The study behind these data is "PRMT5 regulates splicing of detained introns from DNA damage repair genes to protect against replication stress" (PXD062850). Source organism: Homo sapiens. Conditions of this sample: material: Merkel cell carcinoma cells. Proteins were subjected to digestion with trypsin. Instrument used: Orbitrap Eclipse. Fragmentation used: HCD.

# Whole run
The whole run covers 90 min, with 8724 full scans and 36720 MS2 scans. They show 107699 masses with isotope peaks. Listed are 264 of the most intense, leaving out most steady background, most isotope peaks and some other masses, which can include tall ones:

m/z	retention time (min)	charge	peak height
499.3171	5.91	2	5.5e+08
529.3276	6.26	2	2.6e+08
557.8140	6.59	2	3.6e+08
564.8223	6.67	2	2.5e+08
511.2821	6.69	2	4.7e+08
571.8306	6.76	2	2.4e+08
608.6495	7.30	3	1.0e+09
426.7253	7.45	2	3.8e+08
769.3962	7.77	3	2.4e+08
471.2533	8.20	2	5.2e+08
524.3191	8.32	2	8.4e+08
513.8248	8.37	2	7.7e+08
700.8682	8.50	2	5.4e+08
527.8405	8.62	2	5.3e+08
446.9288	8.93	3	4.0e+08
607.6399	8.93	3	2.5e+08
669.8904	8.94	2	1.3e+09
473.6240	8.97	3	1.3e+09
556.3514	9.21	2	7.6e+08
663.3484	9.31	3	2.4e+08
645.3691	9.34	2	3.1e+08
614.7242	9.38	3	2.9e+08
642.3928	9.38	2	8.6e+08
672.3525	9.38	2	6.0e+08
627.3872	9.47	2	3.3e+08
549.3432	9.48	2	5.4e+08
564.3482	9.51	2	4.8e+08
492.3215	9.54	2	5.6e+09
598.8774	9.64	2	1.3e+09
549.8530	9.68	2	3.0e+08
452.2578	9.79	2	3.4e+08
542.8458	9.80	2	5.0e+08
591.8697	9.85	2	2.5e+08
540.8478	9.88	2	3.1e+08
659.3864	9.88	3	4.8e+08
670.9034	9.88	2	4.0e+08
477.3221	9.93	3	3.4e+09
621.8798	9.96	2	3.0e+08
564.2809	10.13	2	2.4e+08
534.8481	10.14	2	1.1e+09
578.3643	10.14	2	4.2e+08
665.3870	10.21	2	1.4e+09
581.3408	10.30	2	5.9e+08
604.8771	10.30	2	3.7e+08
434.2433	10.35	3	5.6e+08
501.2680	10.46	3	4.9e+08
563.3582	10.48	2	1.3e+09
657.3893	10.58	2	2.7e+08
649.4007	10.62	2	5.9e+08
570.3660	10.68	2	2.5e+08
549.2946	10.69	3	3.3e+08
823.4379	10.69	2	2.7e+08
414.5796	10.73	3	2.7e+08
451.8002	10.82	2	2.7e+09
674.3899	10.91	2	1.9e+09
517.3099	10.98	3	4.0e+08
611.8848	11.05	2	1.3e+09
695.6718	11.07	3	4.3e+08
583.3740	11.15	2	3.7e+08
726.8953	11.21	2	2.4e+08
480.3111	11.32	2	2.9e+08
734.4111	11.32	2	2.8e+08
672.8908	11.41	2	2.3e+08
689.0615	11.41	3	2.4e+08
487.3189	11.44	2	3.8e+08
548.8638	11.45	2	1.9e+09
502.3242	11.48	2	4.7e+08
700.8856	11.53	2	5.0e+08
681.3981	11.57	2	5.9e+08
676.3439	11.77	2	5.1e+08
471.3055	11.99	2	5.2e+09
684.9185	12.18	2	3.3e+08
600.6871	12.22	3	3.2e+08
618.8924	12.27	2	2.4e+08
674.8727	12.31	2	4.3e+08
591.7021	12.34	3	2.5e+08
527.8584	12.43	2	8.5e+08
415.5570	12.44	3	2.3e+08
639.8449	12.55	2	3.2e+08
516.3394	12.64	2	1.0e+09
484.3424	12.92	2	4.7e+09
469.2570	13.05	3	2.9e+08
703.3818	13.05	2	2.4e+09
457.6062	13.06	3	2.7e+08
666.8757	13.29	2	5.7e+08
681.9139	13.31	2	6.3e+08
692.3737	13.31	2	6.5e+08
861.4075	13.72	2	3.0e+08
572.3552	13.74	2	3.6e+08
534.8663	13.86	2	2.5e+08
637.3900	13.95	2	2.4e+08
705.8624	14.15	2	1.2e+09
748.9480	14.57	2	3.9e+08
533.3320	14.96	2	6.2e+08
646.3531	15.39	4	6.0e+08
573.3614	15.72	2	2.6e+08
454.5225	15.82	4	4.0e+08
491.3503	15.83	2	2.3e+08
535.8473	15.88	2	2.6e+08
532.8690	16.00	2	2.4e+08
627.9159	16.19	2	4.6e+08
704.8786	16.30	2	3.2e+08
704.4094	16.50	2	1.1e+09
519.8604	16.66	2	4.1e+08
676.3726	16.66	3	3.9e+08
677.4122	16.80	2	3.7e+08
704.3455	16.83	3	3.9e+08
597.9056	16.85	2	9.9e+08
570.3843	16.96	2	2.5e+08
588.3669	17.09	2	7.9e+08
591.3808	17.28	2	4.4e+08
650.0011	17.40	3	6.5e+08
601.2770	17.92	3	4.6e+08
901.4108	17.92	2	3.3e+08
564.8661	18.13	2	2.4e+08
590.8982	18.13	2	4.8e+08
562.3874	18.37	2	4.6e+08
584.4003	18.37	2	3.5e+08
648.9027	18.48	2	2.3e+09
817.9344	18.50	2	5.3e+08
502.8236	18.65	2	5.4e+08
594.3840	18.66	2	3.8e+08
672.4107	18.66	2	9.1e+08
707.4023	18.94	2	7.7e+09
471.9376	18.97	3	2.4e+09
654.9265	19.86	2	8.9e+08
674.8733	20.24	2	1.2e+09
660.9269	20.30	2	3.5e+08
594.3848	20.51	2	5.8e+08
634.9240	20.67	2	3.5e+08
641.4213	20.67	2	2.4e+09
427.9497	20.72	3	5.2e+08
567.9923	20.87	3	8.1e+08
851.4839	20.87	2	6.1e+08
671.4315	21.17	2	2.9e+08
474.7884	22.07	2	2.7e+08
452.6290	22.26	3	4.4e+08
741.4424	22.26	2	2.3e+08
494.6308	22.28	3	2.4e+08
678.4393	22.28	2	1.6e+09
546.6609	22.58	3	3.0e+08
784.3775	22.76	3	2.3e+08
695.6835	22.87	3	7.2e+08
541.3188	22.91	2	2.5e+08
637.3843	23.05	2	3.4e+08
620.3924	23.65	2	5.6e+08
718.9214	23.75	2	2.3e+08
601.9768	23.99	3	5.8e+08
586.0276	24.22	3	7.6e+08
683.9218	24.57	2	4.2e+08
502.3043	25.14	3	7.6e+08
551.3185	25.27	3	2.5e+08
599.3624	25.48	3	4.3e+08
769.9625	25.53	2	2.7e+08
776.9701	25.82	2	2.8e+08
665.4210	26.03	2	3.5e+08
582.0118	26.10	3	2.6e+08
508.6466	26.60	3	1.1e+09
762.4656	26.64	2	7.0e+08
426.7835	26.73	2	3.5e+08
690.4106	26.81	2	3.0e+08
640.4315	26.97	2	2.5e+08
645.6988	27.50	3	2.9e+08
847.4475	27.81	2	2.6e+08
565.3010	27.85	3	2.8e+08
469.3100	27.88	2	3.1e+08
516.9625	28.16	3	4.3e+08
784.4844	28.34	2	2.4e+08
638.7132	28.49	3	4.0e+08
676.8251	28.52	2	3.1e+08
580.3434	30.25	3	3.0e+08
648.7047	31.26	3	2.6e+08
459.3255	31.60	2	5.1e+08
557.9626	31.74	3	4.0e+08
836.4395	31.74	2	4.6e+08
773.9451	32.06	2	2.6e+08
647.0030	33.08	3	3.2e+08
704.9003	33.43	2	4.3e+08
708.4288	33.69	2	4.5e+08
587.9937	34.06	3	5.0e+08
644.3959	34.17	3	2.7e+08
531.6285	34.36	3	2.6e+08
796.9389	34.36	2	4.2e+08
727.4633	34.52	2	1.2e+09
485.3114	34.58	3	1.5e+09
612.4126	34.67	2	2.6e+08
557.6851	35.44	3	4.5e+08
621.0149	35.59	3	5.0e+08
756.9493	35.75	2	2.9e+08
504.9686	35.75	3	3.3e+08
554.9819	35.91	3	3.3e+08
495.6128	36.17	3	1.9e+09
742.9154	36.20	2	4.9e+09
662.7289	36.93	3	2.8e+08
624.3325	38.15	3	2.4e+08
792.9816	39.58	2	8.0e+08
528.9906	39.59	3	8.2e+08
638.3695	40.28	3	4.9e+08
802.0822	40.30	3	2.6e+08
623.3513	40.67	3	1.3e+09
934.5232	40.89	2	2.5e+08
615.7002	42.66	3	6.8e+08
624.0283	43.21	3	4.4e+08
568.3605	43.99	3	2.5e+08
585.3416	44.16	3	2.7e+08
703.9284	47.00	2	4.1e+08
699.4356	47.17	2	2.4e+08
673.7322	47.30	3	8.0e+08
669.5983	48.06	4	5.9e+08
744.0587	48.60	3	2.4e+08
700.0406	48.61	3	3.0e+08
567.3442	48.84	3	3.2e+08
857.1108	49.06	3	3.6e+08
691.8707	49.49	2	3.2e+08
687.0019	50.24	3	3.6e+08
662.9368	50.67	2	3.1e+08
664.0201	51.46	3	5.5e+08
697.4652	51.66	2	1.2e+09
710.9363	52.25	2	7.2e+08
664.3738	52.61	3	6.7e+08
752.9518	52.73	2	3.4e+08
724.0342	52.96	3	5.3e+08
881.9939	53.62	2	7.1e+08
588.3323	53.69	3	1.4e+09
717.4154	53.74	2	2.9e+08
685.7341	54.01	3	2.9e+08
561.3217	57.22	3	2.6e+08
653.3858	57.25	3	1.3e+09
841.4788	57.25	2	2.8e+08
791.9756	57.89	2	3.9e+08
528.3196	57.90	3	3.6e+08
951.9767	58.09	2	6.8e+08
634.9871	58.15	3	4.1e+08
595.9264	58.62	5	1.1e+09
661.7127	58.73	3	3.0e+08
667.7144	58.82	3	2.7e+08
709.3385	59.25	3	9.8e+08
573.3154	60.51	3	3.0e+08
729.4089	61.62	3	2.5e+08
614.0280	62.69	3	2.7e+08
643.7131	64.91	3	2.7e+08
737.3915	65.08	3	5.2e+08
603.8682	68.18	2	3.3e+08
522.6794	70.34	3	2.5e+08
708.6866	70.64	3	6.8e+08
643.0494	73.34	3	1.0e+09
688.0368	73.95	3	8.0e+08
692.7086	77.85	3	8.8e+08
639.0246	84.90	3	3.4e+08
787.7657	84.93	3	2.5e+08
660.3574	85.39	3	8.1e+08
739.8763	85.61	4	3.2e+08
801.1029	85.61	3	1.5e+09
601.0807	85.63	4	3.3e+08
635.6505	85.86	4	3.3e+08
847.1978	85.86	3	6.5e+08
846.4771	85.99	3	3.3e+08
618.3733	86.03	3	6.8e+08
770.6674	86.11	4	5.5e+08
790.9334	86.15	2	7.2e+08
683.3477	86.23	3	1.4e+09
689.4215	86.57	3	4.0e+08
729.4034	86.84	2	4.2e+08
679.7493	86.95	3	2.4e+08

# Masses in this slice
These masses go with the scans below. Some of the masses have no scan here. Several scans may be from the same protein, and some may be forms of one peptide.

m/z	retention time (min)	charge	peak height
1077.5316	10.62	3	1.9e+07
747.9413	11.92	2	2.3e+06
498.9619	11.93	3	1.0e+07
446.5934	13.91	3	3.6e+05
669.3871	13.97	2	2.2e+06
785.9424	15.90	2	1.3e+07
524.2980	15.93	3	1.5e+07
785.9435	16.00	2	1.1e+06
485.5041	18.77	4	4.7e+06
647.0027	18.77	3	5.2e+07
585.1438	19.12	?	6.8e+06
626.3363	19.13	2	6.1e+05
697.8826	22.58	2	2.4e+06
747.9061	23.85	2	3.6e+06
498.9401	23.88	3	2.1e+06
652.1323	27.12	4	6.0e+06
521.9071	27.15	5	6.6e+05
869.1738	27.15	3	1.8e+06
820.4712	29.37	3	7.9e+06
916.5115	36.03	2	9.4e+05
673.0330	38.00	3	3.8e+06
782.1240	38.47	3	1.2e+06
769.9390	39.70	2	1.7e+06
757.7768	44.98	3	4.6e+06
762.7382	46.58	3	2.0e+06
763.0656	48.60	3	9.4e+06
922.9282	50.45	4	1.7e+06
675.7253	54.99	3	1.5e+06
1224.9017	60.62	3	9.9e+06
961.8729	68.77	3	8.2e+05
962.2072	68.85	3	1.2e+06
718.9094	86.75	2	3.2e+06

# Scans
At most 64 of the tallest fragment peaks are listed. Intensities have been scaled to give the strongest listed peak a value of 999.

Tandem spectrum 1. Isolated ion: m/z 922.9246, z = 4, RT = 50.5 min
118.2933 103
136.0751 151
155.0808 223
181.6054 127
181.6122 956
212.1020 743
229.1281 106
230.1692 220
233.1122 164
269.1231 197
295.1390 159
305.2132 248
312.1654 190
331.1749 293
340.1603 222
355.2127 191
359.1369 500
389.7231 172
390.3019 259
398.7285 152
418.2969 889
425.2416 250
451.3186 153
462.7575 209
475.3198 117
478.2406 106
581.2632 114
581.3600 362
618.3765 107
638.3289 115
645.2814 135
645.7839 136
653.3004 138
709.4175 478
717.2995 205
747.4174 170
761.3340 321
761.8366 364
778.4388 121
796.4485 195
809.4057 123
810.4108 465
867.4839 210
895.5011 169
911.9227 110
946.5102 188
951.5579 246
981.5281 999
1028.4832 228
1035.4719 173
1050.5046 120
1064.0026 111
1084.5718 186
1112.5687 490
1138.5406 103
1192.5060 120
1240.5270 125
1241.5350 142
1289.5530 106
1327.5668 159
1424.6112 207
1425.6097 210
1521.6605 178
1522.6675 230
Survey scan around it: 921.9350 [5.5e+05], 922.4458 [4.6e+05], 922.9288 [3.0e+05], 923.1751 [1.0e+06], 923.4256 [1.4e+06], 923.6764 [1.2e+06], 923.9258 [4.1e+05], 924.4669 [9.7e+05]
Peaks accounted for: 981.5281 b7, 418.2969 b1, 212.1020 PGG internal, 359.1369 PGGM(ox) internal, 1112.5687 b8, 709.4175 b3, 581.3600 b2, 390.3019 a1, 305.2132 tag ion, 1522.6675 y16 M+1, 340.1603 PGGGA internal, 867.4839 b5, 1425.6097 y15 M+1, 1424.6112 y15, 269.1231 PGGG internal, 796.4485 b4, 1084.5718 a8, 1521.6605 y16, 233.1122 y2, 1327.5668 y14, 136.0751 imm(Y), 1241.5350 y13 M+1, 1240.5270 y13, 778.4388 b4-H2O
Leading candidate: (tmtpro)-LYQSAGGMPGGM(ox)PGGFPGGGAPPSGGASSGPTIEEVD + a sodium ion in place of a proton (+21.982 Da) (site open)
How sure: low
From: Heat shock cognate 71 kDa protein (HSPA8, P11142), if the peptide is right

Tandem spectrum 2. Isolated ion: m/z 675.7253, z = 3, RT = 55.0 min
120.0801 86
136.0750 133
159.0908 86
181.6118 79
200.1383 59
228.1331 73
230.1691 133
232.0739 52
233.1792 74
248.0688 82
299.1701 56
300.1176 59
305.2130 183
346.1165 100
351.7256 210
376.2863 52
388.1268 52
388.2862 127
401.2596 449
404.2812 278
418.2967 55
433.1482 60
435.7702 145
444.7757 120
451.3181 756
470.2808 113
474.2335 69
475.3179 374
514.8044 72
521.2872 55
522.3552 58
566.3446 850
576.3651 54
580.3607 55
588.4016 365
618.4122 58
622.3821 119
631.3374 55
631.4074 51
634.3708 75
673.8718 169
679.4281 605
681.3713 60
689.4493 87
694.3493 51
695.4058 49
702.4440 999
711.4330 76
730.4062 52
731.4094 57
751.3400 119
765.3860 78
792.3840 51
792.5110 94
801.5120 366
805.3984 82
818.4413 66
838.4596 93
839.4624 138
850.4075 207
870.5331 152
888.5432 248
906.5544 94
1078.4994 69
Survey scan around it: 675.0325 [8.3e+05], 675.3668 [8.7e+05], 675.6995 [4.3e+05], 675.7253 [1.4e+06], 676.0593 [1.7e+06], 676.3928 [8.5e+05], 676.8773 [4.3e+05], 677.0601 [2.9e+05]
Peaks accounted for: 702.4440 b4, 566.3446 y2, 451.3181 y1, 679.4281 y3, 475.3179 b2, 801.5120 b5, 588.4016 b3, 404.2812 b1, 888.5432 b6, 305.2130 tag ion, 870.5331 b6-H2O, 444.7757 y5-H2O++, 346.1165 C(cam)AN internal, 792.5110 y4, 906.5544 y5, 248.0688 SC(cam) internal, 228.1331 LN internal, 433.1482 SC(cam)AN internal, 200.1383 LN-CO internal, 299.1701 ALN internal, 376.2863 a1, 232.0739 C(cam)A internal
Leading candidate: (tmtpro)-VALNVSC(cam)ANLLDK(tmtpro)
How sure: high
From: Copine-3 (CPNE3, O75131)

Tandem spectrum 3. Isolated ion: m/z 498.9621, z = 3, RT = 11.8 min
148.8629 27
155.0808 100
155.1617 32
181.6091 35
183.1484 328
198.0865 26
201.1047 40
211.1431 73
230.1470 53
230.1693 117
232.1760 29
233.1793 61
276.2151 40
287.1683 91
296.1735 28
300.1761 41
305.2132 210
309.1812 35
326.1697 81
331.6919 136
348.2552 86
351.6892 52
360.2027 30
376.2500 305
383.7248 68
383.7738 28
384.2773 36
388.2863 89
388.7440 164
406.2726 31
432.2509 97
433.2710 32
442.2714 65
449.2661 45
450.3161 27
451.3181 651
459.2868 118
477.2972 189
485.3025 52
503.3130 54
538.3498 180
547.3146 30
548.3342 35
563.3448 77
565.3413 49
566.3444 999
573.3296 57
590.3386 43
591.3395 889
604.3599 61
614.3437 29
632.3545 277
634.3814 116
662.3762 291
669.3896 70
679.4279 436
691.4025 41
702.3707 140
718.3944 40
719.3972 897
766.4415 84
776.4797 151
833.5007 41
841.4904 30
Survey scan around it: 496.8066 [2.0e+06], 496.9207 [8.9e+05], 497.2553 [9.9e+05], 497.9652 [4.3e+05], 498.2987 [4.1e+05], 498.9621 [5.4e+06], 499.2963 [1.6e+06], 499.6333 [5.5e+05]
Peaks accounted for: 566.3444 y2, 719.3972 b5, 591.3395 b3, 451.3181 y1, 679.4279 y3, 183.1484 PL-CO internal, 376.2500 b1, 662.3762 b4, 305.2132 tag ion, 477.2972 b2, 388.7440 y4++, 776.4797 y4, 702.3707 b5-NH3, 459.2868 b2-H2O, 634.3814 a4, 155.0808 GP internal, 348.2552 a1, 326.1697 PLD internal, 563.3448 a3, 211.1431 PL internal, 573.3296 b3-H2O, 833.5007 y5, 691.4025 a5, 548.3342 y2-H2O
Leading candidate: (tmtpro)-ATNAGPLDK(tmtpro)
How sure: high
From: Mediator of RNA polymerase II transcription subunit 1 (MED1, Q15648)

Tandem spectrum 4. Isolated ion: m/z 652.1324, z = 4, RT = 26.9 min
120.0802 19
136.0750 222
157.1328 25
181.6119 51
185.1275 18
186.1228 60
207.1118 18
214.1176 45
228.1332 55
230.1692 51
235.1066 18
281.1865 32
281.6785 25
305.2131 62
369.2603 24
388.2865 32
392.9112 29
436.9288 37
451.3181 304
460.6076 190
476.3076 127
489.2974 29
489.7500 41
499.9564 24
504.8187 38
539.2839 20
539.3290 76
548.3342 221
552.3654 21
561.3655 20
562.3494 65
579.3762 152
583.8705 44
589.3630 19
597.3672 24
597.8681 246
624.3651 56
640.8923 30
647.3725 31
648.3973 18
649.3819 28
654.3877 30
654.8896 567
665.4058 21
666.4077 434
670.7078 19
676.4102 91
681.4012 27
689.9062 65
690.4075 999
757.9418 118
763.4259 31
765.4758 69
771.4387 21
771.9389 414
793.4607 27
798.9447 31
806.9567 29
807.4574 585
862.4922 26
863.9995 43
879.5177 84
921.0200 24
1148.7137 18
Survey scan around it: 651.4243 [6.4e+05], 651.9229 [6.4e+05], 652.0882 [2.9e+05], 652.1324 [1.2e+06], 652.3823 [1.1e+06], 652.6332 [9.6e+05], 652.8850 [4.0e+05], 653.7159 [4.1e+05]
Peaks accounted for: 690.4075 b8++, 807.4574 b10++, 654.8896 b7++, 666.4077 y3, 771.9389 b9++, 451.3181 y1, 597.8681 b6++, 136.0750 imm(Y), 548.3342 b5++, 579.3762 y2, 476.3076 b3++, 879.5177 y5, 539.3290 b5-H2O++, 765.4758 y4, 562.3494 y2-NH3, 305.2131 tag ion, 186.1228 VN-CO internal, 228.1332 IN internal, 214.1176 VN internal, 863.9995 b11++, 504.8187 b4++, 798.9447 b10-NH3++, 763.4259 b9-NH3++, 681.4012 b8-H2O++, 862.4922 y5-NH3, 281.6785 y2-NH3++, 157.1328 AI-CO internal, 921.0200 b12++, 369.2603 b1++, 561.3655 y2-H2O, 185.1275 AI internal, 235.1066 AY internal, 648.3973 y3-H2O, 207.1118 AY-CO internal
Leading candidate: (tmtpro)-K(tmtpro)VDGSVNAYAINVSQK(tmtpro)
How sure: high
From: U4/U6.U5 small nuclear ribonucleoprotein 27 kDa protein (SNRNP27, Q8WVK2)

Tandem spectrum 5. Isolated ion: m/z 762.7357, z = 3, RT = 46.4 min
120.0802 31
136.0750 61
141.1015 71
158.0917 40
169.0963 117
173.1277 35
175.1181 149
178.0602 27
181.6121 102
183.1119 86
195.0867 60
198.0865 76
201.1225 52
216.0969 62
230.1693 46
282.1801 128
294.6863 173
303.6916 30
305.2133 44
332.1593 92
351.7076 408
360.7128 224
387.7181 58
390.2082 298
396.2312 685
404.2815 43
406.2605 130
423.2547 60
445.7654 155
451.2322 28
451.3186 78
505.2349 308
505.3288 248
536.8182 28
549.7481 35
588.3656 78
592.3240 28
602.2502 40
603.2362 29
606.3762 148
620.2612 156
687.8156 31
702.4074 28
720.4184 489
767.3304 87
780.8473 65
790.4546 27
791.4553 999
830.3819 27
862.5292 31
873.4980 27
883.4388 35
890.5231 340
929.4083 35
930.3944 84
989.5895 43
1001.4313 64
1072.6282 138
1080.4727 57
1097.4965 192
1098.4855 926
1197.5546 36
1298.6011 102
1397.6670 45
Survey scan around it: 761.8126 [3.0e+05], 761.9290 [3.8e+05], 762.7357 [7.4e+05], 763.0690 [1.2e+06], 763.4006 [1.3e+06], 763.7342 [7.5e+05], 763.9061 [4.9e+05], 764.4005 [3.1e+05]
Peaks accounted for: 791.4553 b5, 720.4184 b4, 890.5231 b6, 505.2349 y4, 390.2082 y3, 505.3288 b2, 1097.4965 y9, 175.1181 y1, 606.3762 b3, 1072.6282 b8-H2O, 406.2605 b1, 169.0963 PA internal, 332.1593 PAY internal, 183.1119 VT-H2O internal, 588.3656 b3-H2O, 198.0865 TN-H2O internal, 141.1015 PA-CO internal, 216.0969 TN internal, 136.0750 imm(Y), 1080.4727 y9-NH3, 201.1225 VT internal, 305.2133 tag ion, 989.5895 b7, 602.2502 y5-NH3, 158.0917 y1-NH3, 173.1277 VT-CO internal, 929.4083 y7, 862.5292 a6, 120.0802 imm(F), 702.4074 b4-H2O, 873.4980 b6-NH3
Leading candidate: (tmtpro)-TVTNAVVTVPAYFNDSQR
How sure: high
From: Heat shock cognate 71 kDa protein (HSPA8, P11142)

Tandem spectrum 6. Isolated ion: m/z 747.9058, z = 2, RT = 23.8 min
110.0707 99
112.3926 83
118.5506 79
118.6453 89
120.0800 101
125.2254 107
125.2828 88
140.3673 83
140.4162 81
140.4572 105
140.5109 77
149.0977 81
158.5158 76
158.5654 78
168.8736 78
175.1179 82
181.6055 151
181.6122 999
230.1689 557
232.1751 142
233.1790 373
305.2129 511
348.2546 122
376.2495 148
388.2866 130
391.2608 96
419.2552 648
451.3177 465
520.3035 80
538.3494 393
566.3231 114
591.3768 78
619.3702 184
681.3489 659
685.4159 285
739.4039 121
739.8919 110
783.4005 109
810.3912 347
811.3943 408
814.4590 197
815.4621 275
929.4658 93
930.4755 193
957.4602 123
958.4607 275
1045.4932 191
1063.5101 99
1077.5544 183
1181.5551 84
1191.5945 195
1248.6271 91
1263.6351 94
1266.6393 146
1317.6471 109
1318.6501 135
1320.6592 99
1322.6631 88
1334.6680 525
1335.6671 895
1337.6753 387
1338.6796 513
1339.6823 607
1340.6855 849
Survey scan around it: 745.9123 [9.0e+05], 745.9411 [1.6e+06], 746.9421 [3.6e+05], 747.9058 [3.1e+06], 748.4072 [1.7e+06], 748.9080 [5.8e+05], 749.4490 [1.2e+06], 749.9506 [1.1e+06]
Peaks accounted for: 681.3489 b3, 419.2552 b1, 305.2129 tag ion, 451.3177 y1, 538.3494 y2, 810.3912 b4, 685.4159 y3, 814.4590 y4, 957.4602 b5, 566.3231 b2, 120.0800 imm(F), 391.2608 a1, 929.4658 a5
Leading candidate: (tmtpro)-NFDEFSK(tmtpro)
How sure: high
From: Mediator of RNA polymerase II transcription subunit 1 (MED1, Q15648)

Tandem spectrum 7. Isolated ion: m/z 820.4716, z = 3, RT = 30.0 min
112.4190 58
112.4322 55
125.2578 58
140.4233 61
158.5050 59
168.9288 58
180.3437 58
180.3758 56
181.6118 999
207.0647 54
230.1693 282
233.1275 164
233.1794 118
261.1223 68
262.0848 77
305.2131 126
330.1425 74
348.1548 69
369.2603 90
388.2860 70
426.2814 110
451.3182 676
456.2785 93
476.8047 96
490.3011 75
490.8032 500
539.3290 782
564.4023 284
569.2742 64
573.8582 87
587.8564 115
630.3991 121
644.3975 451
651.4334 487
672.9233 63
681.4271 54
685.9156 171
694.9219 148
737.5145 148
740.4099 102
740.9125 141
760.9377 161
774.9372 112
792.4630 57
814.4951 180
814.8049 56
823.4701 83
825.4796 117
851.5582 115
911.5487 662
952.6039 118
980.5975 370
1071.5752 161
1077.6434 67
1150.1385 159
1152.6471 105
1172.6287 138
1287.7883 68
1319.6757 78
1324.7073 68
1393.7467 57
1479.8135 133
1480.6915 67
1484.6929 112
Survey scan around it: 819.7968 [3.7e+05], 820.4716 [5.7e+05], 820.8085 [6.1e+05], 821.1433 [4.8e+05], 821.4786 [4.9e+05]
Peaks accounted for: 539.3290 b4++, 451.3182 y1, 911.5487 y5, 490.8032 b3++, 651.4334 y3, 644.3975 b6++, 980.5975 b3, 564.4023 y2, 814.4951 y4, 685.9156 b7-H2O++, 233.1275 PY-CO internal, 1071.5752 y6, 737.5145 b1, 694.9219 b7++, 740.9125 y10++ M+1, 1172.6287 y7, 1479.8135 y10, 305.2131 tag ion, 952.6039 a3, 587.8564 b5++, 851.5582 b2, 774.9372 b8++, 426.2814 b2++, 740.4099 y10++, 456.2785 y5++, 369.2603 b1++, 823.4701 b9++, 262.0848 TC(cam) internal, 330.1425 PYS-H2O internal, 348.1548 PYS internal, 261.1223 PY internal, 1287.7883 b6, 1077.6434 b4, 569.2742 PPLTC(cam) internal, 814.8049 precursor-NH3+++
Leading candidate: (tmtpro)-K(tmtpro)NEPPLTC(cam)PYSLK(tmtpro)
How sure: high
From: Translocation protein SEC63 homolog (SEC63, Q9UGP8)

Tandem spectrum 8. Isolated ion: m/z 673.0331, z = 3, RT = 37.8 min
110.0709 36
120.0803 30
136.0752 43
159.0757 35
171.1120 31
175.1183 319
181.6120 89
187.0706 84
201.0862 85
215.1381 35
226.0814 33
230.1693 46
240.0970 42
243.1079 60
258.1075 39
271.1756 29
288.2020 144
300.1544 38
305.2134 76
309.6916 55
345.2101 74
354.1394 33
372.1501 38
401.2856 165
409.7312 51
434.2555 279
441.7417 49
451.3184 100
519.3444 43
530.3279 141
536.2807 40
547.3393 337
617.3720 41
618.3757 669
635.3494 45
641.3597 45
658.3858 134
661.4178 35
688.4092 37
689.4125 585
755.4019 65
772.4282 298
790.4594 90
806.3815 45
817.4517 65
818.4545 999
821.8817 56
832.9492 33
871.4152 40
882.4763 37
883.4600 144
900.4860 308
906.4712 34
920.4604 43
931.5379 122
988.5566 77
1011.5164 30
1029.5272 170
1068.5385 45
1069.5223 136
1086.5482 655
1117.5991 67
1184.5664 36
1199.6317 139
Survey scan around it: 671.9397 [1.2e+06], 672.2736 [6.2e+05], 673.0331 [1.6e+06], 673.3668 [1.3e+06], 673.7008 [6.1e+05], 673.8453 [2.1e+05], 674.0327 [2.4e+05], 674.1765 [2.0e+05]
Peaks accounted for: 818.4545 b5, 618.3757 b3, 1086.5482 y9, 689.4125 b4, 547.3393 b2, 175.1183 y1, 900.4860 y7, 772.4282 y6, 434.2555 b1, 1029.5272 y8, 401.2856 y3, 883.4600 y7-NH3, 288.2020 y2, 530.3279 y4, 1199.6317 y10, 1069.5223 y9-NH3, 658.3858 y5, 931.5379 b6, 790.4594 a5, 201.0862 AE internal, 187.0706 GE internal, 988.5566 b7, 305.2134 tag ion, 1117.5991 b8, 755.4019 y6-NH3, 243.1079 QN internal, 441.7417 y7-H2O++, 1068.5385 y9-H2O, 641.3597 y5-NH3, 519.3444 a2, 240.0970 EQ-H2O internal, 258.1075 EQ internal, 372.1501 EQN internal, 300.1544 ELG internal, 882.4763 y7-H2O, 661.4178 a4, 159.0757 GE-CO internal, 354.1394 EQN-H2O internal, 171.1120 LG internal, 1011.5164 y8-H2O, 271.1756 y2-NH3
Leading candidate: (tmtpro)-EIAAELGEQNQELIR
How sure: high
From: Nucleolar protein 9 (NOP9, Q86U38)

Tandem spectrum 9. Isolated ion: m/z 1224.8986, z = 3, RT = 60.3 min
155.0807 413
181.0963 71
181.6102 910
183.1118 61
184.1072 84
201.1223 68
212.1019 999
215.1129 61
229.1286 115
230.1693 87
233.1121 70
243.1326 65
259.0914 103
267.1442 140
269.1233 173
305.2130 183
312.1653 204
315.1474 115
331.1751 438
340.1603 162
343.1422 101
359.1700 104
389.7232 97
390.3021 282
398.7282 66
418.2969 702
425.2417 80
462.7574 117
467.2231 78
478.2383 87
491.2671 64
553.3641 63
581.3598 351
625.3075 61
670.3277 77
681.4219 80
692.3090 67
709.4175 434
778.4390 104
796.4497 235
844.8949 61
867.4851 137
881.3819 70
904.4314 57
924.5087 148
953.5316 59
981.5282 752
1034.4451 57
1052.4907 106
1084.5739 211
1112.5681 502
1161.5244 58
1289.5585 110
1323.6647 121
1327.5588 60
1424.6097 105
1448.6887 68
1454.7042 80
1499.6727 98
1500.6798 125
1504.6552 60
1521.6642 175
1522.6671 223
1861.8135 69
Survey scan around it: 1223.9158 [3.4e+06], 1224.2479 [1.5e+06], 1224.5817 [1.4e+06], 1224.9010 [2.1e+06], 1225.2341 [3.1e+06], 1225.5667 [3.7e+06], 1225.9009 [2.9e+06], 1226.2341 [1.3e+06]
Peaks accounted for: 212.1019 PGG internal, 981.5282 b7, 418.2969 b1, 1112.5681 b8, 709.4175 b3, 581.3598 b2, 390.3021 a1, 796.4497 b4, 1522.6671 y16 M+1, 1084.5739 a8, 305.2130 tag ion, 1521.6642 y16, 269.1233 PGGG internal, 340.1603 PGGGA internal, 924.5087 b6, 867.4851 b5, 1323.6647 b11, 1424.6097 y15, 778.4390 b4-H2O, 359.1700 PGGF internal, 343.1422 GGMP internal, 1454.7042 b12, 681.4219 a3, 467.2231 PPSGGA internal, 881.3819 y8, 233.1121 y2, 553.3641 a2, 1327.5588 y14, 953.5316 a7
Leading candidate: (tmtpro)-LYQSAGGMPGGMPGGFPGGGAPPSGGASSGPTIEEVD + a sodium ion in place of a proton (+21.982 Da) (site open)
How sure: low
From: Heat shock cognate 71 kDa protein (HSPA8, P11142), if the peptide is right

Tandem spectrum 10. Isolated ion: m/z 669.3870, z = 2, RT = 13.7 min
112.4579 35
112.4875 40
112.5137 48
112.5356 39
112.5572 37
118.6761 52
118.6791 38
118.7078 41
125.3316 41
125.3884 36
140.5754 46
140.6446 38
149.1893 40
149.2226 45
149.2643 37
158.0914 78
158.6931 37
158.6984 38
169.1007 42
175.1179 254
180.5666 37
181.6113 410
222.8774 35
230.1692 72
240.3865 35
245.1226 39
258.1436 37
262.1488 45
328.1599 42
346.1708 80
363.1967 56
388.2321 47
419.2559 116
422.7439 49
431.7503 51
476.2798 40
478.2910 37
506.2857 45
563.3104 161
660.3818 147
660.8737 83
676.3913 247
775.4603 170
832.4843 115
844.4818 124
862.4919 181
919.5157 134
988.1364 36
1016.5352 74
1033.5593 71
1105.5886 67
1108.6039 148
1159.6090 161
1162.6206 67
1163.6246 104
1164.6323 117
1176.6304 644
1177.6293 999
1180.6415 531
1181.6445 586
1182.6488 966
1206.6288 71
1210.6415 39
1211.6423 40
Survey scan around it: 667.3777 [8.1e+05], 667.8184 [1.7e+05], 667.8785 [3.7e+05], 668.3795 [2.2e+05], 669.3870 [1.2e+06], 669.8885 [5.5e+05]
Peaks accounted for: 175.1179 y1, 676.3913 b4, 862.4919 b6, 775.4603 b5, 563.3104 b3, 660.3818 precursor-H2O++, 919.5157 y9, 844.4818 b6-H2O, 419.2559 b1, 832.4843 y8, 660.8737 precursor-NH3++, 346.1708 y3-NH3, 158.0914 y1-NH3, 363.1967 y3, 388.2321 y7++, 506.2857 b2, 262.1488 y2, 476.2798 y4, 245.1226 y2-NH3, 258.1436 SGL internal, 478.2910 a2
Leading candidate: (tmtpro)-NSGLVSITSR
How sure: high
From: Nuclear pore complex protein Nup133 (NUP133, Q8WUM0)

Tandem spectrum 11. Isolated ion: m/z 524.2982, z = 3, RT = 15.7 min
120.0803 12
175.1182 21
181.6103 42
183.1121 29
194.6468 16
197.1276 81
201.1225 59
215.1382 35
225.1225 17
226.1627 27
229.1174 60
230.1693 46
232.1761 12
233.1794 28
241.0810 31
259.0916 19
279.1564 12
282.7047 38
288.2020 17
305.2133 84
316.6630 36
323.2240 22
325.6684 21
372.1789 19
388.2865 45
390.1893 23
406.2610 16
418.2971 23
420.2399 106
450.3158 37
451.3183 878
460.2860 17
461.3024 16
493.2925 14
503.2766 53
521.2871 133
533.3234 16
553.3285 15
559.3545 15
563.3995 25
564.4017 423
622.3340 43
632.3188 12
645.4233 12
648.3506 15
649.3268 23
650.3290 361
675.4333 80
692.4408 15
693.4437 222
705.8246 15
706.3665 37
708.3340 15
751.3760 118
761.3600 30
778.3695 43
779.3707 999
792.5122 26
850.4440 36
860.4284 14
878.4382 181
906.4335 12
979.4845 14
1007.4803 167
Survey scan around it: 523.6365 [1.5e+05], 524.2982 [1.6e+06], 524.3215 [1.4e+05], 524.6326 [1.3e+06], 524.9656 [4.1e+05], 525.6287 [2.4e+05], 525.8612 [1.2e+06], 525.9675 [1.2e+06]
Peaks accounted for: 779.3707 b4, 451.3183 y1, 564.4017 y2, 650.3290 b3, 693.4437 y3, 878.4382 b5, 1007.4803 b6, 521.2871 b2, 751.3760 a4, 420.2399 b1, 305.2133 tag ion, 675.4333 y3-H2O, 229.1174 EV internal, 201.1225 EV-CO internal, 503.2766 b2-H2O, 622.3340 a3, 282.7047 y2++, 850.4440 a5, 241.0810 EE-H2O internal, 761.3600 b4-H2O, 226.1627 y1++, 792.5122 y4, 259.0916 EE internal, 979.4845 a6, 860.4284 b5-H2O, 493.2925 a2, 632.3188 b3-H2O
Leading candidate: (tmtpro)-DTEEVELK(tmtpro)
How sure: high
From: Translocation protein SEC63 homolog (SEC63, Q9UGP8)

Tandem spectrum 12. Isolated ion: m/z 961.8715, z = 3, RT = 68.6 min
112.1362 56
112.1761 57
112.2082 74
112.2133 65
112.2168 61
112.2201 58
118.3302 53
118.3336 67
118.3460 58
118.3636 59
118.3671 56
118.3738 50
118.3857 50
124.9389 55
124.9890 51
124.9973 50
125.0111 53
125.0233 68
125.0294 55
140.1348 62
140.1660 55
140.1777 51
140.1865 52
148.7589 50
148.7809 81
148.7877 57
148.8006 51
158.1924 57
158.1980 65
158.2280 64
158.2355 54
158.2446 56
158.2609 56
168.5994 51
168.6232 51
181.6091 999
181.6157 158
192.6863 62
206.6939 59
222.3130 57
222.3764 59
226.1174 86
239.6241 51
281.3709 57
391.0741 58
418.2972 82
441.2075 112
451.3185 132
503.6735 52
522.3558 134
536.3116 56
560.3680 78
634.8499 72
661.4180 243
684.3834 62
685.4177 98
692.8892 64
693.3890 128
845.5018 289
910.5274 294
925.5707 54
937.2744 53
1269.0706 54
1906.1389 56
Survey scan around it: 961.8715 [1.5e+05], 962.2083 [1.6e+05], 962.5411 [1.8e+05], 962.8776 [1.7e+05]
Peaks accounted for: 910.5274 y5, 845.5018 b6, 661.4180 b4, 522.3558 y2, 451.3185 y1, 441.2075 PGASQ internal, 685.4177 y3, 226.1174 PGA internal, 418.2972 b1, 560.3680 b3
Leading candidate: (tmtpro)-LAATPSPGASQVYEALLPQYAK(tmtpro)
How sure: fairly high
From: Xylulose kinase (XYLB, O75191)

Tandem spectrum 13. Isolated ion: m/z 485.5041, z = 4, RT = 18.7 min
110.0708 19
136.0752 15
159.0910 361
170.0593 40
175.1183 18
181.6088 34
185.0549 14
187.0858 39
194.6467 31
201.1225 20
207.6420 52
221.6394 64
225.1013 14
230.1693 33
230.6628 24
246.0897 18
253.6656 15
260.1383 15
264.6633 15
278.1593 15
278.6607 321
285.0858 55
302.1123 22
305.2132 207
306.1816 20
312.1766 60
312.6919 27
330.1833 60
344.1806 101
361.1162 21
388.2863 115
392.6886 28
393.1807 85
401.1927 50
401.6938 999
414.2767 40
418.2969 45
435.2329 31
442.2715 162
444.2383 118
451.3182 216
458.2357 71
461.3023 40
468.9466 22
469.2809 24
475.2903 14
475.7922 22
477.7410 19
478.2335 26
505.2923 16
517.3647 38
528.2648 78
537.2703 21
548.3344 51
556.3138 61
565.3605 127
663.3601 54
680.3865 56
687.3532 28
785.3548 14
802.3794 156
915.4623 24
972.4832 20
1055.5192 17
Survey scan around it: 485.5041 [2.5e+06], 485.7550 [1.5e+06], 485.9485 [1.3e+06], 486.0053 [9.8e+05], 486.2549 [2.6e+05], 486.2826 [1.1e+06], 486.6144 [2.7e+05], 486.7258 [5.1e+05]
Peaks accounted for: 401.6938 b4++, 159.0910 imm(W), 278.6607 b2++, 451.3182 y1, 305.2132 tag ion, 442.2715 b1, 802.3794 b4, 565.3605 y2, 344.1806 b3++, 393.1807 b4-NH3++, 528.2648 b7-H2O++, 458.2357 b5++, 221.6394 b1++, 556.3138 b2, 680.3865 y3, 663.3601 y3-NH3, 548.3344 y2-NH3, 414.2767 a1, 392.6886 b4-H2O++, 687.3532 b3, 478.2335 b6-NH3++, 915.4623 b5, 302.1123 WD internal, 361.1162 NMD internal, 537.2703 b7++, 972.4832 b6, 477.7410 b6-H2O++, 110.0708 imm(H), 246.0897 NM internal, 1055.5192 b7-H2O, 785.3548 b4-NH3
Leading candidate: (tmtpro)-HNMDIGTWDNK(tmtpro)
How sure: high
From: YTH domain-containing family protein 1 (YTHDF1, Q9BYJ9) (or a close relative)

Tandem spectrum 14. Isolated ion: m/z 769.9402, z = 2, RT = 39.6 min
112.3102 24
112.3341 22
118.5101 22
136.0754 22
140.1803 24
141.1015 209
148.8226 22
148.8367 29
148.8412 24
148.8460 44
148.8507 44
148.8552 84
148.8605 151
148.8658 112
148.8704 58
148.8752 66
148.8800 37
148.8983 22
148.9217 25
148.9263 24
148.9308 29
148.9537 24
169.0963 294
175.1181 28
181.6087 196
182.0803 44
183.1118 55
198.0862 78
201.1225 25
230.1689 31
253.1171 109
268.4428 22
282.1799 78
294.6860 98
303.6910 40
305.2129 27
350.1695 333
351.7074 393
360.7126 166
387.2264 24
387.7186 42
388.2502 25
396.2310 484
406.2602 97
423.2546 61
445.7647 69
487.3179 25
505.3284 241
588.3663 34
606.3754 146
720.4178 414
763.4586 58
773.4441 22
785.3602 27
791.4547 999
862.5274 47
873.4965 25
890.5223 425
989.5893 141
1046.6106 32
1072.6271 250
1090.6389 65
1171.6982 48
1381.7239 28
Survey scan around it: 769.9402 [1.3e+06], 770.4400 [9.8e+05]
Relative to scan 5, this peptide measures about 747.32 Da lighter. Shared peaks include that scan's b1, b2, b3, b4, b5, b6 and b7. Moved by the same mass: that scan's y9 to 350.1695 (y3 here).
Peaks accounted for: 791.4547 b5, 890.5223 b6, 720.4178 b4, 350.1695 y3, 169.0963 PA internal, 1072.6271 b8-H2O, 505.3284 b2, 141.1015 PA-CO internal, 606.3754 b3, 989.5893 b7, 253.1171 y2, 406.2602 b1, 1090.6389 b8, 763.4586 a5, 183.1118 VT-H2O internal, 1171.6982 b9-H2O, 862.5274 a6, 182.0803 y1, 588.3663 b3-H2O, 305.2129 tag ion, 873.4965 b6-NH3, 487.3179 b2-H2O, 201.1225 VT internal, 773.4441 b5-H2O, 136.0754 imm(Y)
Leading candidate: (tmtpro)-TVTNAVVTVPAY
How sure: high
From: Heat shock cognate 71 kDa protein (HSPA8, P11142)

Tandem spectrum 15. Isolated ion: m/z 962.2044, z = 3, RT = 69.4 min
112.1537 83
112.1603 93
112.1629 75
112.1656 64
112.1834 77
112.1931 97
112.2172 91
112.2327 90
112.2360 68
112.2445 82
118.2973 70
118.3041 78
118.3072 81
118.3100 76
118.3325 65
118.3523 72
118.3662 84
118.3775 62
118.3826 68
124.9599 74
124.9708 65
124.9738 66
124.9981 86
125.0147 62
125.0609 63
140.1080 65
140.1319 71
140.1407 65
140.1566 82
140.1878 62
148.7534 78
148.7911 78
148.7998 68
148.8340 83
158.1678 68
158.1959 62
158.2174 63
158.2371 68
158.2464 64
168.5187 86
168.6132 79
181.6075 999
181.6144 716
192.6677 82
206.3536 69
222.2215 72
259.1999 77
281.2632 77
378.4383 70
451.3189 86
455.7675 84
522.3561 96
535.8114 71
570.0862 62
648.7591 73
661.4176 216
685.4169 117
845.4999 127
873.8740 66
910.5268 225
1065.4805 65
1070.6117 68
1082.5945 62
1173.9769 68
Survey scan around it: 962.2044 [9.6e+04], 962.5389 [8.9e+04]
Peaks accounted for: 910.5268 y5, 661.4176 b4, 845.4999 b6, 685.4169 y3, 522.3561 y2, 451.3189 y1, 455.7675 y5++, 1070.6117 b9
Leading candidate: (tmtpro)-LAATPSPGASQVYEALLPQYAK(tmtpro) isolated at M+1
How sure: fairly high
From: Xylulose kinase (XYLB, O75191)

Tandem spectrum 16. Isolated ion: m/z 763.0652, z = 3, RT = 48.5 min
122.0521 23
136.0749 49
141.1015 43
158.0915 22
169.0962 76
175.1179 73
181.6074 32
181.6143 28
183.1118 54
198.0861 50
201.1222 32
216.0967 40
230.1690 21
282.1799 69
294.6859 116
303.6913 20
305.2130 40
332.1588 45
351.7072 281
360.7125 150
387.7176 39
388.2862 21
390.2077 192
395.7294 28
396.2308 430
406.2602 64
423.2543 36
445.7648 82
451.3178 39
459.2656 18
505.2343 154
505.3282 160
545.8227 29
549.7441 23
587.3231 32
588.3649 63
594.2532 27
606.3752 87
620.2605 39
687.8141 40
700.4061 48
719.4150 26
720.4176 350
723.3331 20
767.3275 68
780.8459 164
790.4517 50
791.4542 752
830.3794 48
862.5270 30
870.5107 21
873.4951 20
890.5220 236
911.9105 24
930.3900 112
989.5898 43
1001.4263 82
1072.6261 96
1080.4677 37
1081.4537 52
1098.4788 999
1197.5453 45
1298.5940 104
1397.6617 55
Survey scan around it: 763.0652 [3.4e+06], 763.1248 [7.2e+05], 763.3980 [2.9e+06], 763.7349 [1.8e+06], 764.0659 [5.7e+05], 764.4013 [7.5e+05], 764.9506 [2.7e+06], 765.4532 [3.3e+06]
Against scan 5, the neutral mass is about 0.99 Da heavier. The peaks in common include that scan's b3, b4, b5, b6, b7, y1, y3 and y4. Moved by the same mass: scan 5's y7 to 930.3900, y9 to 1098.4788.
Peaks accounted for: 1098.4788 y9, 791.4542 b5, 720.4176 b4, 890.5220 b6, 390.2077 y3, 505.3282 b2, 505.2343 y4, 930.3900 y7, 1298.5940 y11, 1072.6261 b8-H2O, 606.3752 b3, 1001.4263 y8, 169.0962 PA internal, 175.1179 y1, 767.3275 y6, 406.2602 b1, 588.3649 b3-H2O, 1397.6617 y12, 183.1118 VT-H2O internal, 1081.4537 y9-NH3, 198.0861 TN-H2O internal, 136.0749 imm(Y), 332.1588 PAY internal, 1197.5453 y10, 141.1015 PA-CO internal, 989.5898 b7, 216.0967 TN internal, 305.2130 tag ion, 620.2605 y5, 1080.4677 y9-H2O, 201.1222 VT internal, 862.5270 a6, 594.2532 PAYFN(deam) internal, 549.7441 y9++, 158.0915 y1-NH3, 873.4951 b6-NH3
Leading candidate: (tmtpro)-TVTNAVVTVPAYFN(deam)DSQR
How sure: high
From: Heat shock cognate 71 kDa protein (HSPA8, P11142)

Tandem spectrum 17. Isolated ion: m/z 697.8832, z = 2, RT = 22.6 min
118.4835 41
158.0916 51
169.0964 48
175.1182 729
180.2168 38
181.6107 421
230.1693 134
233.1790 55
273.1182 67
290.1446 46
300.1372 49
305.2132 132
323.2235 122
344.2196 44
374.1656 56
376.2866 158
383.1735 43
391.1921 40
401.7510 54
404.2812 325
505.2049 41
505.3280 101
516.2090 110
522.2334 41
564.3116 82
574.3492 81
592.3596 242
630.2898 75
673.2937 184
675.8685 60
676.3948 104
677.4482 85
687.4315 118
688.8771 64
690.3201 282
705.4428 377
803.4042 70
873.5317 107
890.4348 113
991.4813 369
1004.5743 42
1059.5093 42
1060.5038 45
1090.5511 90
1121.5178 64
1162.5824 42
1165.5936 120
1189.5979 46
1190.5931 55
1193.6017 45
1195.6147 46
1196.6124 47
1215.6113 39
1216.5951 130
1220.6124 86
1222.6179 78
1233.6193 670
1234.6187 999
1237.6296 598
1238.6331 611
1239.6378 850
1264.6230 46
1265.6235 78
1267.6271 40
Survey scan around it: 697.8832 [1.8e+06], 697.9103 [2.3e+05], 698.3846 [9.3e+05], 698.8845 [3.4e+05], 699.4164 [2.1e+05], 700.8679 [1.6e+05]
Peaks accounted for: 175.1182 y1, 705.4428 b4, 991.4813 y9, 404.2812 b1, 690.3201 y6, 592.3596 b3, 673.2937 y6-NH3, 376.2866 a1, 305.2132 tag ion, 687.4315 b4-H2O, 890.4348 y8, 516.2090 PAMTD internal, 873.5317 b6, 505.3280 b2, 677.4482 a4, 574.3492 b3-H2O, 803.4042 y7, 273.1182 y2-NH3, 688.8771 precursor-H2O++, 374.1656 y3-NH3, 158.0916 y1-NH3, 300.1372 PAM internal, 290.1446 y2, 1004.5743 b7, 522.2334 y4, 505.2049 y4-NH3, 391.1921 y3
Leading candidate: (tmtpro)-VTSLPAMTDR
How sure: high
From: Mediator of RNA polymerase II transcription subunit 1 (MED1, Q15648)

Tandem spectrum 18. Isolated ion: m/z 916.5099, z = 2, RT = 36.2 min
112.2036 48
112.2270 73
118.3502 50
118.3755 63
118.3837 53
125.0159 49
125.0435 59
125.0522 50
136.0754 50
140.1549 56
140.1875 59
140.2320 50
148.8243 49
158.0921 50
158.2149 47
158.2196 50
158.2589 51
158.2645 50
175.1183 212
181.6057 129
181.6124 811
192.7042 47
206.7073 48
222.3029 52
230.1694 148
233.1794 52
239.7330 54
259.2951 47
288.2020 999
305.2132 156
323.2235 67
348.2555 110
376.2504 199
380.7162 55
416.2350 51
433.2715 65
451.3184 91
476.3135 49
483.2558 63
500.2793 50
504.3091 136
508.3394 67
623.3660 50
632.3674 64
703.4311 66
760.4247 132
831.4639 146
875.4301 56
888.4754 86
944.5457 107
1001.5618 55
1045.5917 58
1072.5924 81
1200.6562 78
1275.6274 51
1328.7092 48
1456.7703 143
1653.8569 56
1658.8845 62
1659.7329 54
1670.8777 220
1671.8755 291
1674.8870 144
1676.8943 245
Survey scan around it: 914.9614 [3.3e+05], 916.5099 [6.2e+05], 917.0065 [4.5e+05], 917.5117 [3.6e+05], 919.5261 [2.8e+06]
Peaks accounted for: 288.2020 y2, 175.1183 y1, 376.2504 b1, 305.2132 tag ion, 831.4639 b6, 1456.7703 y14, 504.3091 b3, 760.4247 b5, 348.2555 a1, 944.5457 b7, 888.4754 y8, 1072.5924 y10, 1200.6562 y11, 433.2715 b2, 632.3674 b4, 483.2558 y4-NH3, 1045.5917 b8, 1001.5618 y9, 158.0921 y1-NH3, 500.2793 y4, 476.3135 a3, 1328.7092 y12
Leading candidate: (tmtpro)-AGAQQALTSLSPDLR
How sure: high
From: Xylulose kinase (XYLB, O75191)

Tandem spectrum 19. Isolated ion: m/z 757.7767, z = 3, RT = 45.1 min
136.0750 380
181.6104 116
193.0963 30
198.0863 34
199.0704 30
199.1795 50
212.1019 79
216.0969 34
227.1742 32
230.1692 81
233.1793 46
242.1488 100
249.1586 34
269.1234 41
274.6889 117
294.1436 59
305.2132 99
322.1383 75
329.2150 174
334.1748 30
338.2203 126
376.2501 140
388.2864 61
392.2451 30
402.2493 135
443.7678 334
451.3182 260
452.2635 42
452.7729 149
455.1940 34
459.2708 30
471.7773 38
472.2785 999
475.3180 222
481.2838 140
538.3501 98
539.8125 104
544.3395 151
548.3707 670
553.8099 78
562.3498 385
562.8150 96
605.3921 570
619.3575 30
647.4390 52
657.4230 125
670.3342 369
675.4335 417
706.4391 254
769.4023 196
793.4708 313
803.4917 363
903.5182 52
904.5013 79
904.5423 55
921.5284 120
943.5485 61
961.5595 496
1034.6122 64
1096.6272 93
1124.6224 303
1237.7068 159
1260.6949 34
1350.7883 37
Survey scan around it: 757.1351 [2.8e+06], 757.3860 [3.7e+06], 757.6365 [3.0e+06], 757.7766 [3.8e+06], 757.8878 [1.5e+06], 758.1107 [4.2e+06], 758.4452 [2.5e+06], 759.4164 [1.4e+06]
Peaks accounted for: 548.3707 y2, 605.3921 y3, 961.5595 b7, 675.4335 b4, 562.3498 b3, 136.0750 imm(Y), 803.4917 b5, 793.4708 y5, 1124.6224 b8, 451.3182 y1, 706.4391 y4, 475.3180 b2, 1237.7068 b9, 544.3395 b3-H2O, 376.2501 b1, 657.4230 b4-H2O, 921.5284 y6, 274.6889 y2++, 242.1488 IQ internal, 305.2132 tag ion, 1096.6272 a8, 904.5013 y6-NH3, 322.1383 TGY internal, 1034.6122 y7, 943.5485 b7-H2O, 904.5423 b6, 647.4390 a4, 903.5182 y6-H2O, 199.1795 LI-CO internal, 452.2635 y6-H2O++, 1350.7883 b10, 198.0863 QS-H2O internal, 216.0969 QS internal, 227.1742 LI internal, 334.1748 GYL internal
Leading candidate: (tmtpro)-AVSIQTGYLIQSTGPK(tmtpro)
How sure: high
From: START domain-containing protein 10 (STARD10, Q9Y365)

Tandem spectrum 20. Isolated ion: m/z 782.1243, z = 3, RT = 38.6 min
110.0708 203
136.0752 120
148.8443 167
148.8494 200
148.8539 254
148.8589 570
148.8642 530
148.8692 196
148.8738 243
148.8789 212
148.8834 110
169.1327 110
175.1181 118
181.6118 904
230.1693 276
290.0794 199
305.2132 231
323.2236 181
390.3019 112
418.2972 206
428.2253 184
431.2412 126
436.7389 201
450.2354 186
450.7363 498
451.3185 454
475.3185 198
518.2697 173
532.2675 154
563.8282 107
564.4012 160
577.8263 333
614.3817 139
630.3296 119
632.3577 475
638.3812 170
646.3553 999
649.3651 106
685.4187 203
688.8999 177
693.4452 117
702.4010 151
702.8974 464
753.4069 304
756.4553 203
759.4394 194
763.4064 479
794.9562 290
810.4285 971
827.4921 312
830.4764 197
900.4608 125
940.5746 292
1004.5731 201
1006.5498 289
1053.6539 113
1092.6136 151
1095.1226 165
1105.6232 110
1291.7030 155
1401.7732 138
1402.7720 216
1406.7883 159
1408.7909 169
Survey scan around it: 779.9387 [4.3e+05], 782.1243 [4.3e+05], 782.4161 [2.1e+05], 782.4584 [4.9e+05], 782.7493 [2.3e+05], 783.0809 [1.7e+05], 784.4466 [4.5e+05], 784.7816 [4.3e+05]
Peaks accounted for: 451.3185 y1, 940.5746 y5, 305.2132 tag ion, 685.4187 y3, 830.4764 b11++, 1291.7030 b8, 136.0752 imm(Y), 1053.6539 y6
Leading candidate: (tmtpro)-EVC(cam)QLLPFLVRYAK(tmtpro)
How sure: low
From: Neurochondrin (NCDN, Q9UBB6), if the peptide is right

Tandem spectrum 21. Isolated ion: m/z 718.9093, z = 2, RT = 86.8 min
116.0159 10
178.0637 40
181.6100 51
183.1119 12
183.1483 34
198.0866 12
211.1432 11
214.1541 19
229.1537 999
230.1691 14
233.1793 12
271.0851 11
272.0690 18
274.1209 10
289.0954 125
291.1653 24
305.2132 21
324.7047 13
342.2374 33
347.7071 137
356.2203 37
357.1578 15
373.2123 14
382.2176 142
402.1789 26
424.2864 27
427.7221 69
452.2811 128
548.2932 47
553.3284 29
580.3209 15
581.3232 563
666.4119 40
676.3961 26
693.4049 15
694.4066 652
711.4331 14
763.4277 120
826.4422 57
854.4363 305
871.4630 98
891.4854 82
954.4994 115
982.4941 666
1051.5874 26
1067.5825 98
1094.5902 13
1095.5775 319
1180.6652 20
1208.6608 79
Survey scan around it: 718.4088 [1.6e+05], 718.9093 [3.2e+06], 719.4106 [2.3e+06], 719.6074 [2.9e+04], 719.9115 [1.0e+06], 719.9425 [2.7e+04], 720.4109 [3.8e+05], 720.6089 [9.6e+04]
Peaks accounted for: 229.1537 y2, 982.4941 b5, 694.4066 b3, 581.3232 b2, 1095.5775 b6, 854.4363 b4, 452.2811 b1, 289.0954 C(cam)Q internal, 954.4994 a5, 1067.5825 a6, 1208.6608 b7, 826.4422 a4, 666.4119 a3, 342.2374 y3, 553.3284 a2, 424.2864 a1, 402.1789 LC(cam)Q internal, 676.3961 b3-H2O, 305.2132 tag ion, 1180.6652 a7, 211.1432 y2-H2O, 274.1209 LC(cam) internal
Leading candidate: (tmtpro)-FELC(cam)QLLPL
How sure: high
From: Neurochondrin (NCDN, Q9UBB6)

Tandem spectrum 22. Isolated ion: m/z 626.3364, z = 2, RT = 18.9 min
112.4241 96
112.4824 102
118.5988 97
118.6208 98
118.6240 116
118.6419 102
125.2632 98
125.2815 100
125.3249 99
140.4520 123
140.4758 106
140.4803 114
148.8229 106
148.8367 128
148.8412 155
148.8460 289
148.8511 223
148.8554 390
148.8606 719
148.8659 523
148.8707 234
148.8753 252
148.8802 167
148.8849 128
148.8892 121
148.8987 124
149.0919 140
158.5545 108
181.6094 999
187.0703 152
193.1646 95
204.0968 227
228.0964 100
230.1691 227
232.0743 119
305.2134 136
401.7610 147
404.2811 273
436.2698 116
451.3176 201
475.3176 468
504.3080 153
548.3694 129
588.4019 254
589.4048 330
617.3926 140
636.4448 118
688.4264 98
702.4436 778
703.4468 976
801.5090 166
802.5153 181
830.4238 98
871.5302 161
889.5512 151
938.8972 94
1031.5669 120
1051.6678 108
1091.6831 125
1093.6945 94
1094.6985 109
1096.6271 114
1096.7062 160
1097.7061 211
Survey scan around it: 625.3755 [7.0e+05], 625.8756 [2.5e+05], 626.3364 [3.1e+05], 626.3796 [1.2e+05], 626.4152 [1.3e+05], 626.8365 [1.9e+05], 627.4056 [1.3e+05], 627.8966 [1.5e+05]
Against scan 2, this peptide measures about 773.50 Da lighter. The peaks in common include scan 2's b1, b2, b3, b4 and b5.
Peaks accounted for: 702.4436 b4, 475.3176 b2, 404.2811 b1, 588.4019 b3, 204.0968 y2, 801.5090 b5, 187.0703 y2-NH3, 305.2134 tag ion
Leading candidate: (tmtpro)-VALNVSC(cam)AN
How sure: high
From: Copine-3 (CPNE3, O75131)

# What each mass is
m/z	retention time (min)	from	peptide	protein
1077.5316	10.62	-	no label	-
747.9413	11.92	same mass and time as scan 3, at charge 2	(tmtpro)-ATNAGPLDK(tmtpro)	MED1
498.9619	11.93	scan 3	(tmtpro)-ATNAGPLDK(tmtpro)	MED1
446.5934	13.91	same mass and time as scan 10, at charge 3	(tmtpro)-NSGLVSITSR	NUP133
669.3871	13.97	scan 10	(tmtpro)-NSGLVSITSR	NUP133
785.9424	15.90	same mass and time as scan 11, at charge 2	(tmtpro)-DTEEVELK(tmtpro)	SEC63
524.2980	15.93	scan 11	(tmtpro)-DTEEVELK(tmtpro)	SEC63
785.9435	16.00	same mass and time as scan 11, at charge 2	(tmtpro)-DTEEVELK(tmtpro)	SEC63
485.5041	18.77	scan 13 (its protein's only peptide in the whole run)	(tmtpro)-HNMDIGTWDNK(tmtpro)	YTHDF1 (or a close relative) (rests on one peptide)
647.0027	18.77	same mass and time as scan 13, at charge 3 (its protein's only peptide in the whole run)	(tmtpro)-HNMDIGTWDNK(tmtpro)	YTHDF1 (or a close relative) (rests on one peptide)
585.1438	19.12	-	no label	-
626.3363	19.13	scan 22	(tmtpro)-VALNVSC(cam)AN	CPNE3
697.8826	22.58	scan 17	(tmtpro)-VTSLPAMTDR	MED1
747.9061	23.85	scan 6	(tmtpro)-NFDEFSK(tmtpro)	MED1
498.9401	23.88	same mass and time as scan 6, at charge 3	(tmtpro)-NFDEFSK(tmtpro)	MED1
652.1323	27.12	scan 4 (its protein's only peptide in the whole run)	(tmtpro)-K(tmtpro)VDGSVNAYAINVSQK(tmtpro)	SNRNP27 (rests on one peptide)
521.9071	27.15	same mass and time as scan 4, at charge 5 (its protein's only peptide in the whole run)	(tmtpro)-K(tmtpro)VDGSVNAYAINVSQK(tmtpro)	SNRNP27 (rests on one peptide)
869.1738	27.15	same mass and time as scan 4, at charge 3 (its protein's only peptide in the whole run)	(tmtpro)-K(tmtpro)VDGSVNAYAINVSQK(tmtpro)	SNRNP27 (rests on one peptide)
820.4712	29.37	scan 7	(tmtpro)-K(tmtpro)NEPPLTC(cam)PYSLK(tmtpro)	SEC63
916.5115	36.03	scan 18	(tmtpro)-AGAQQALTSLSPDLR	XYLB
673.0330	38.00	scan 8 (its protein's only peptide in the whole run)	(tmtpro)-EIAAELGEQNQELIR	NOP9 (rests on one peptide)
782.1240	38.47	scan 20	(tmtpro)-EVC(cam)QLLPFLVRYAK(tmtpro) (only a guess)	NCDN, if the peptide is right
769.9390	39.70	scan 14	(tmtpro)-TVTNAVVTVPAY	HSPA8
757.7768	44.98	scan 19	(tmtpro)-AVSIQTGYLIQSTGPK(tmtpro)	STARD10
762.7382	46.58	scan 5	(tmtpro)-TVTNAVVTVPAYFNDSQR	HSPA8
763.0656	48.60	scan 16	(tmtpro)-TVTNAVVTVPAYFN(deam)DSQR	HSPA8
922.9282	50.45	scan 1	(tmtpro)-LYQSAGGMPGGM(ox)PGGFPGGGAPPSGGASSGPTIEEVD + a sodium ion in place of a proton (+21.982 Da) (site open) (only a guess)	HSPA8, if the peptide is right
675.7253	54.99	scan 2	(tmtpro)-VALNVSC(cam)ANLLDK(tmtpro)	CPNE3
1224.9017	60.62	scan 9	(tmtpro)-LYQSAGGMPGGMPGGFPGGGAPPSGGASSGPTIEEVD with a sodium ion in place of a proton (+21.982 Da) (unlocalised) (only a guess)	HSPA8, if the peptide is right
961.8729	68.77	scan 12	(tmtpro)-LAATPSPGASQVYEALLPQYAK(tmtpro)	XYLB
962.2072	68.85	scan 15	(tmtpro)-LAATPSPGASQVYEALLPQYAK(tmtpro) isolated at M+1	XYLB
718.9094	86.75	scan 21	(tmtpro)-FELC(cam)QLLPL	NCDN

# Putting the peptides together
- Scans 2 and 22: 2 peptides of Copine-3 (CPNE3, O75131). These scans cover residues 9-21 of its 537 residues.
- Scans 3, 6 and 17: 3 peptides of Mediator of RNA polymerase II transcription subunit 1 (MED1, Q15648). These scans cover residues 71-80, 146-152 and 194-202 of its 1581 residues.
- Scans 5, 14 and 16: 2 peptides of Heat shock cognate 71 kDa protein (HSPA8, P11142). These scans cover residues 138-155 of its 646 residues. Scans 1 and 9 may belong here too.
- Scans 7 and 11: 2 peptides of Translocation protein SEC63 homolog (SEC63, Q9UGP8). These scans cover residues 288-300 and 675-682 of its 760 residues.
- Scans 12, 15 and 18: 2 peptides of Xylulose kinase (XYLB, O75191). These scans cover residues 106-120 and 501-522 of its 536 residues.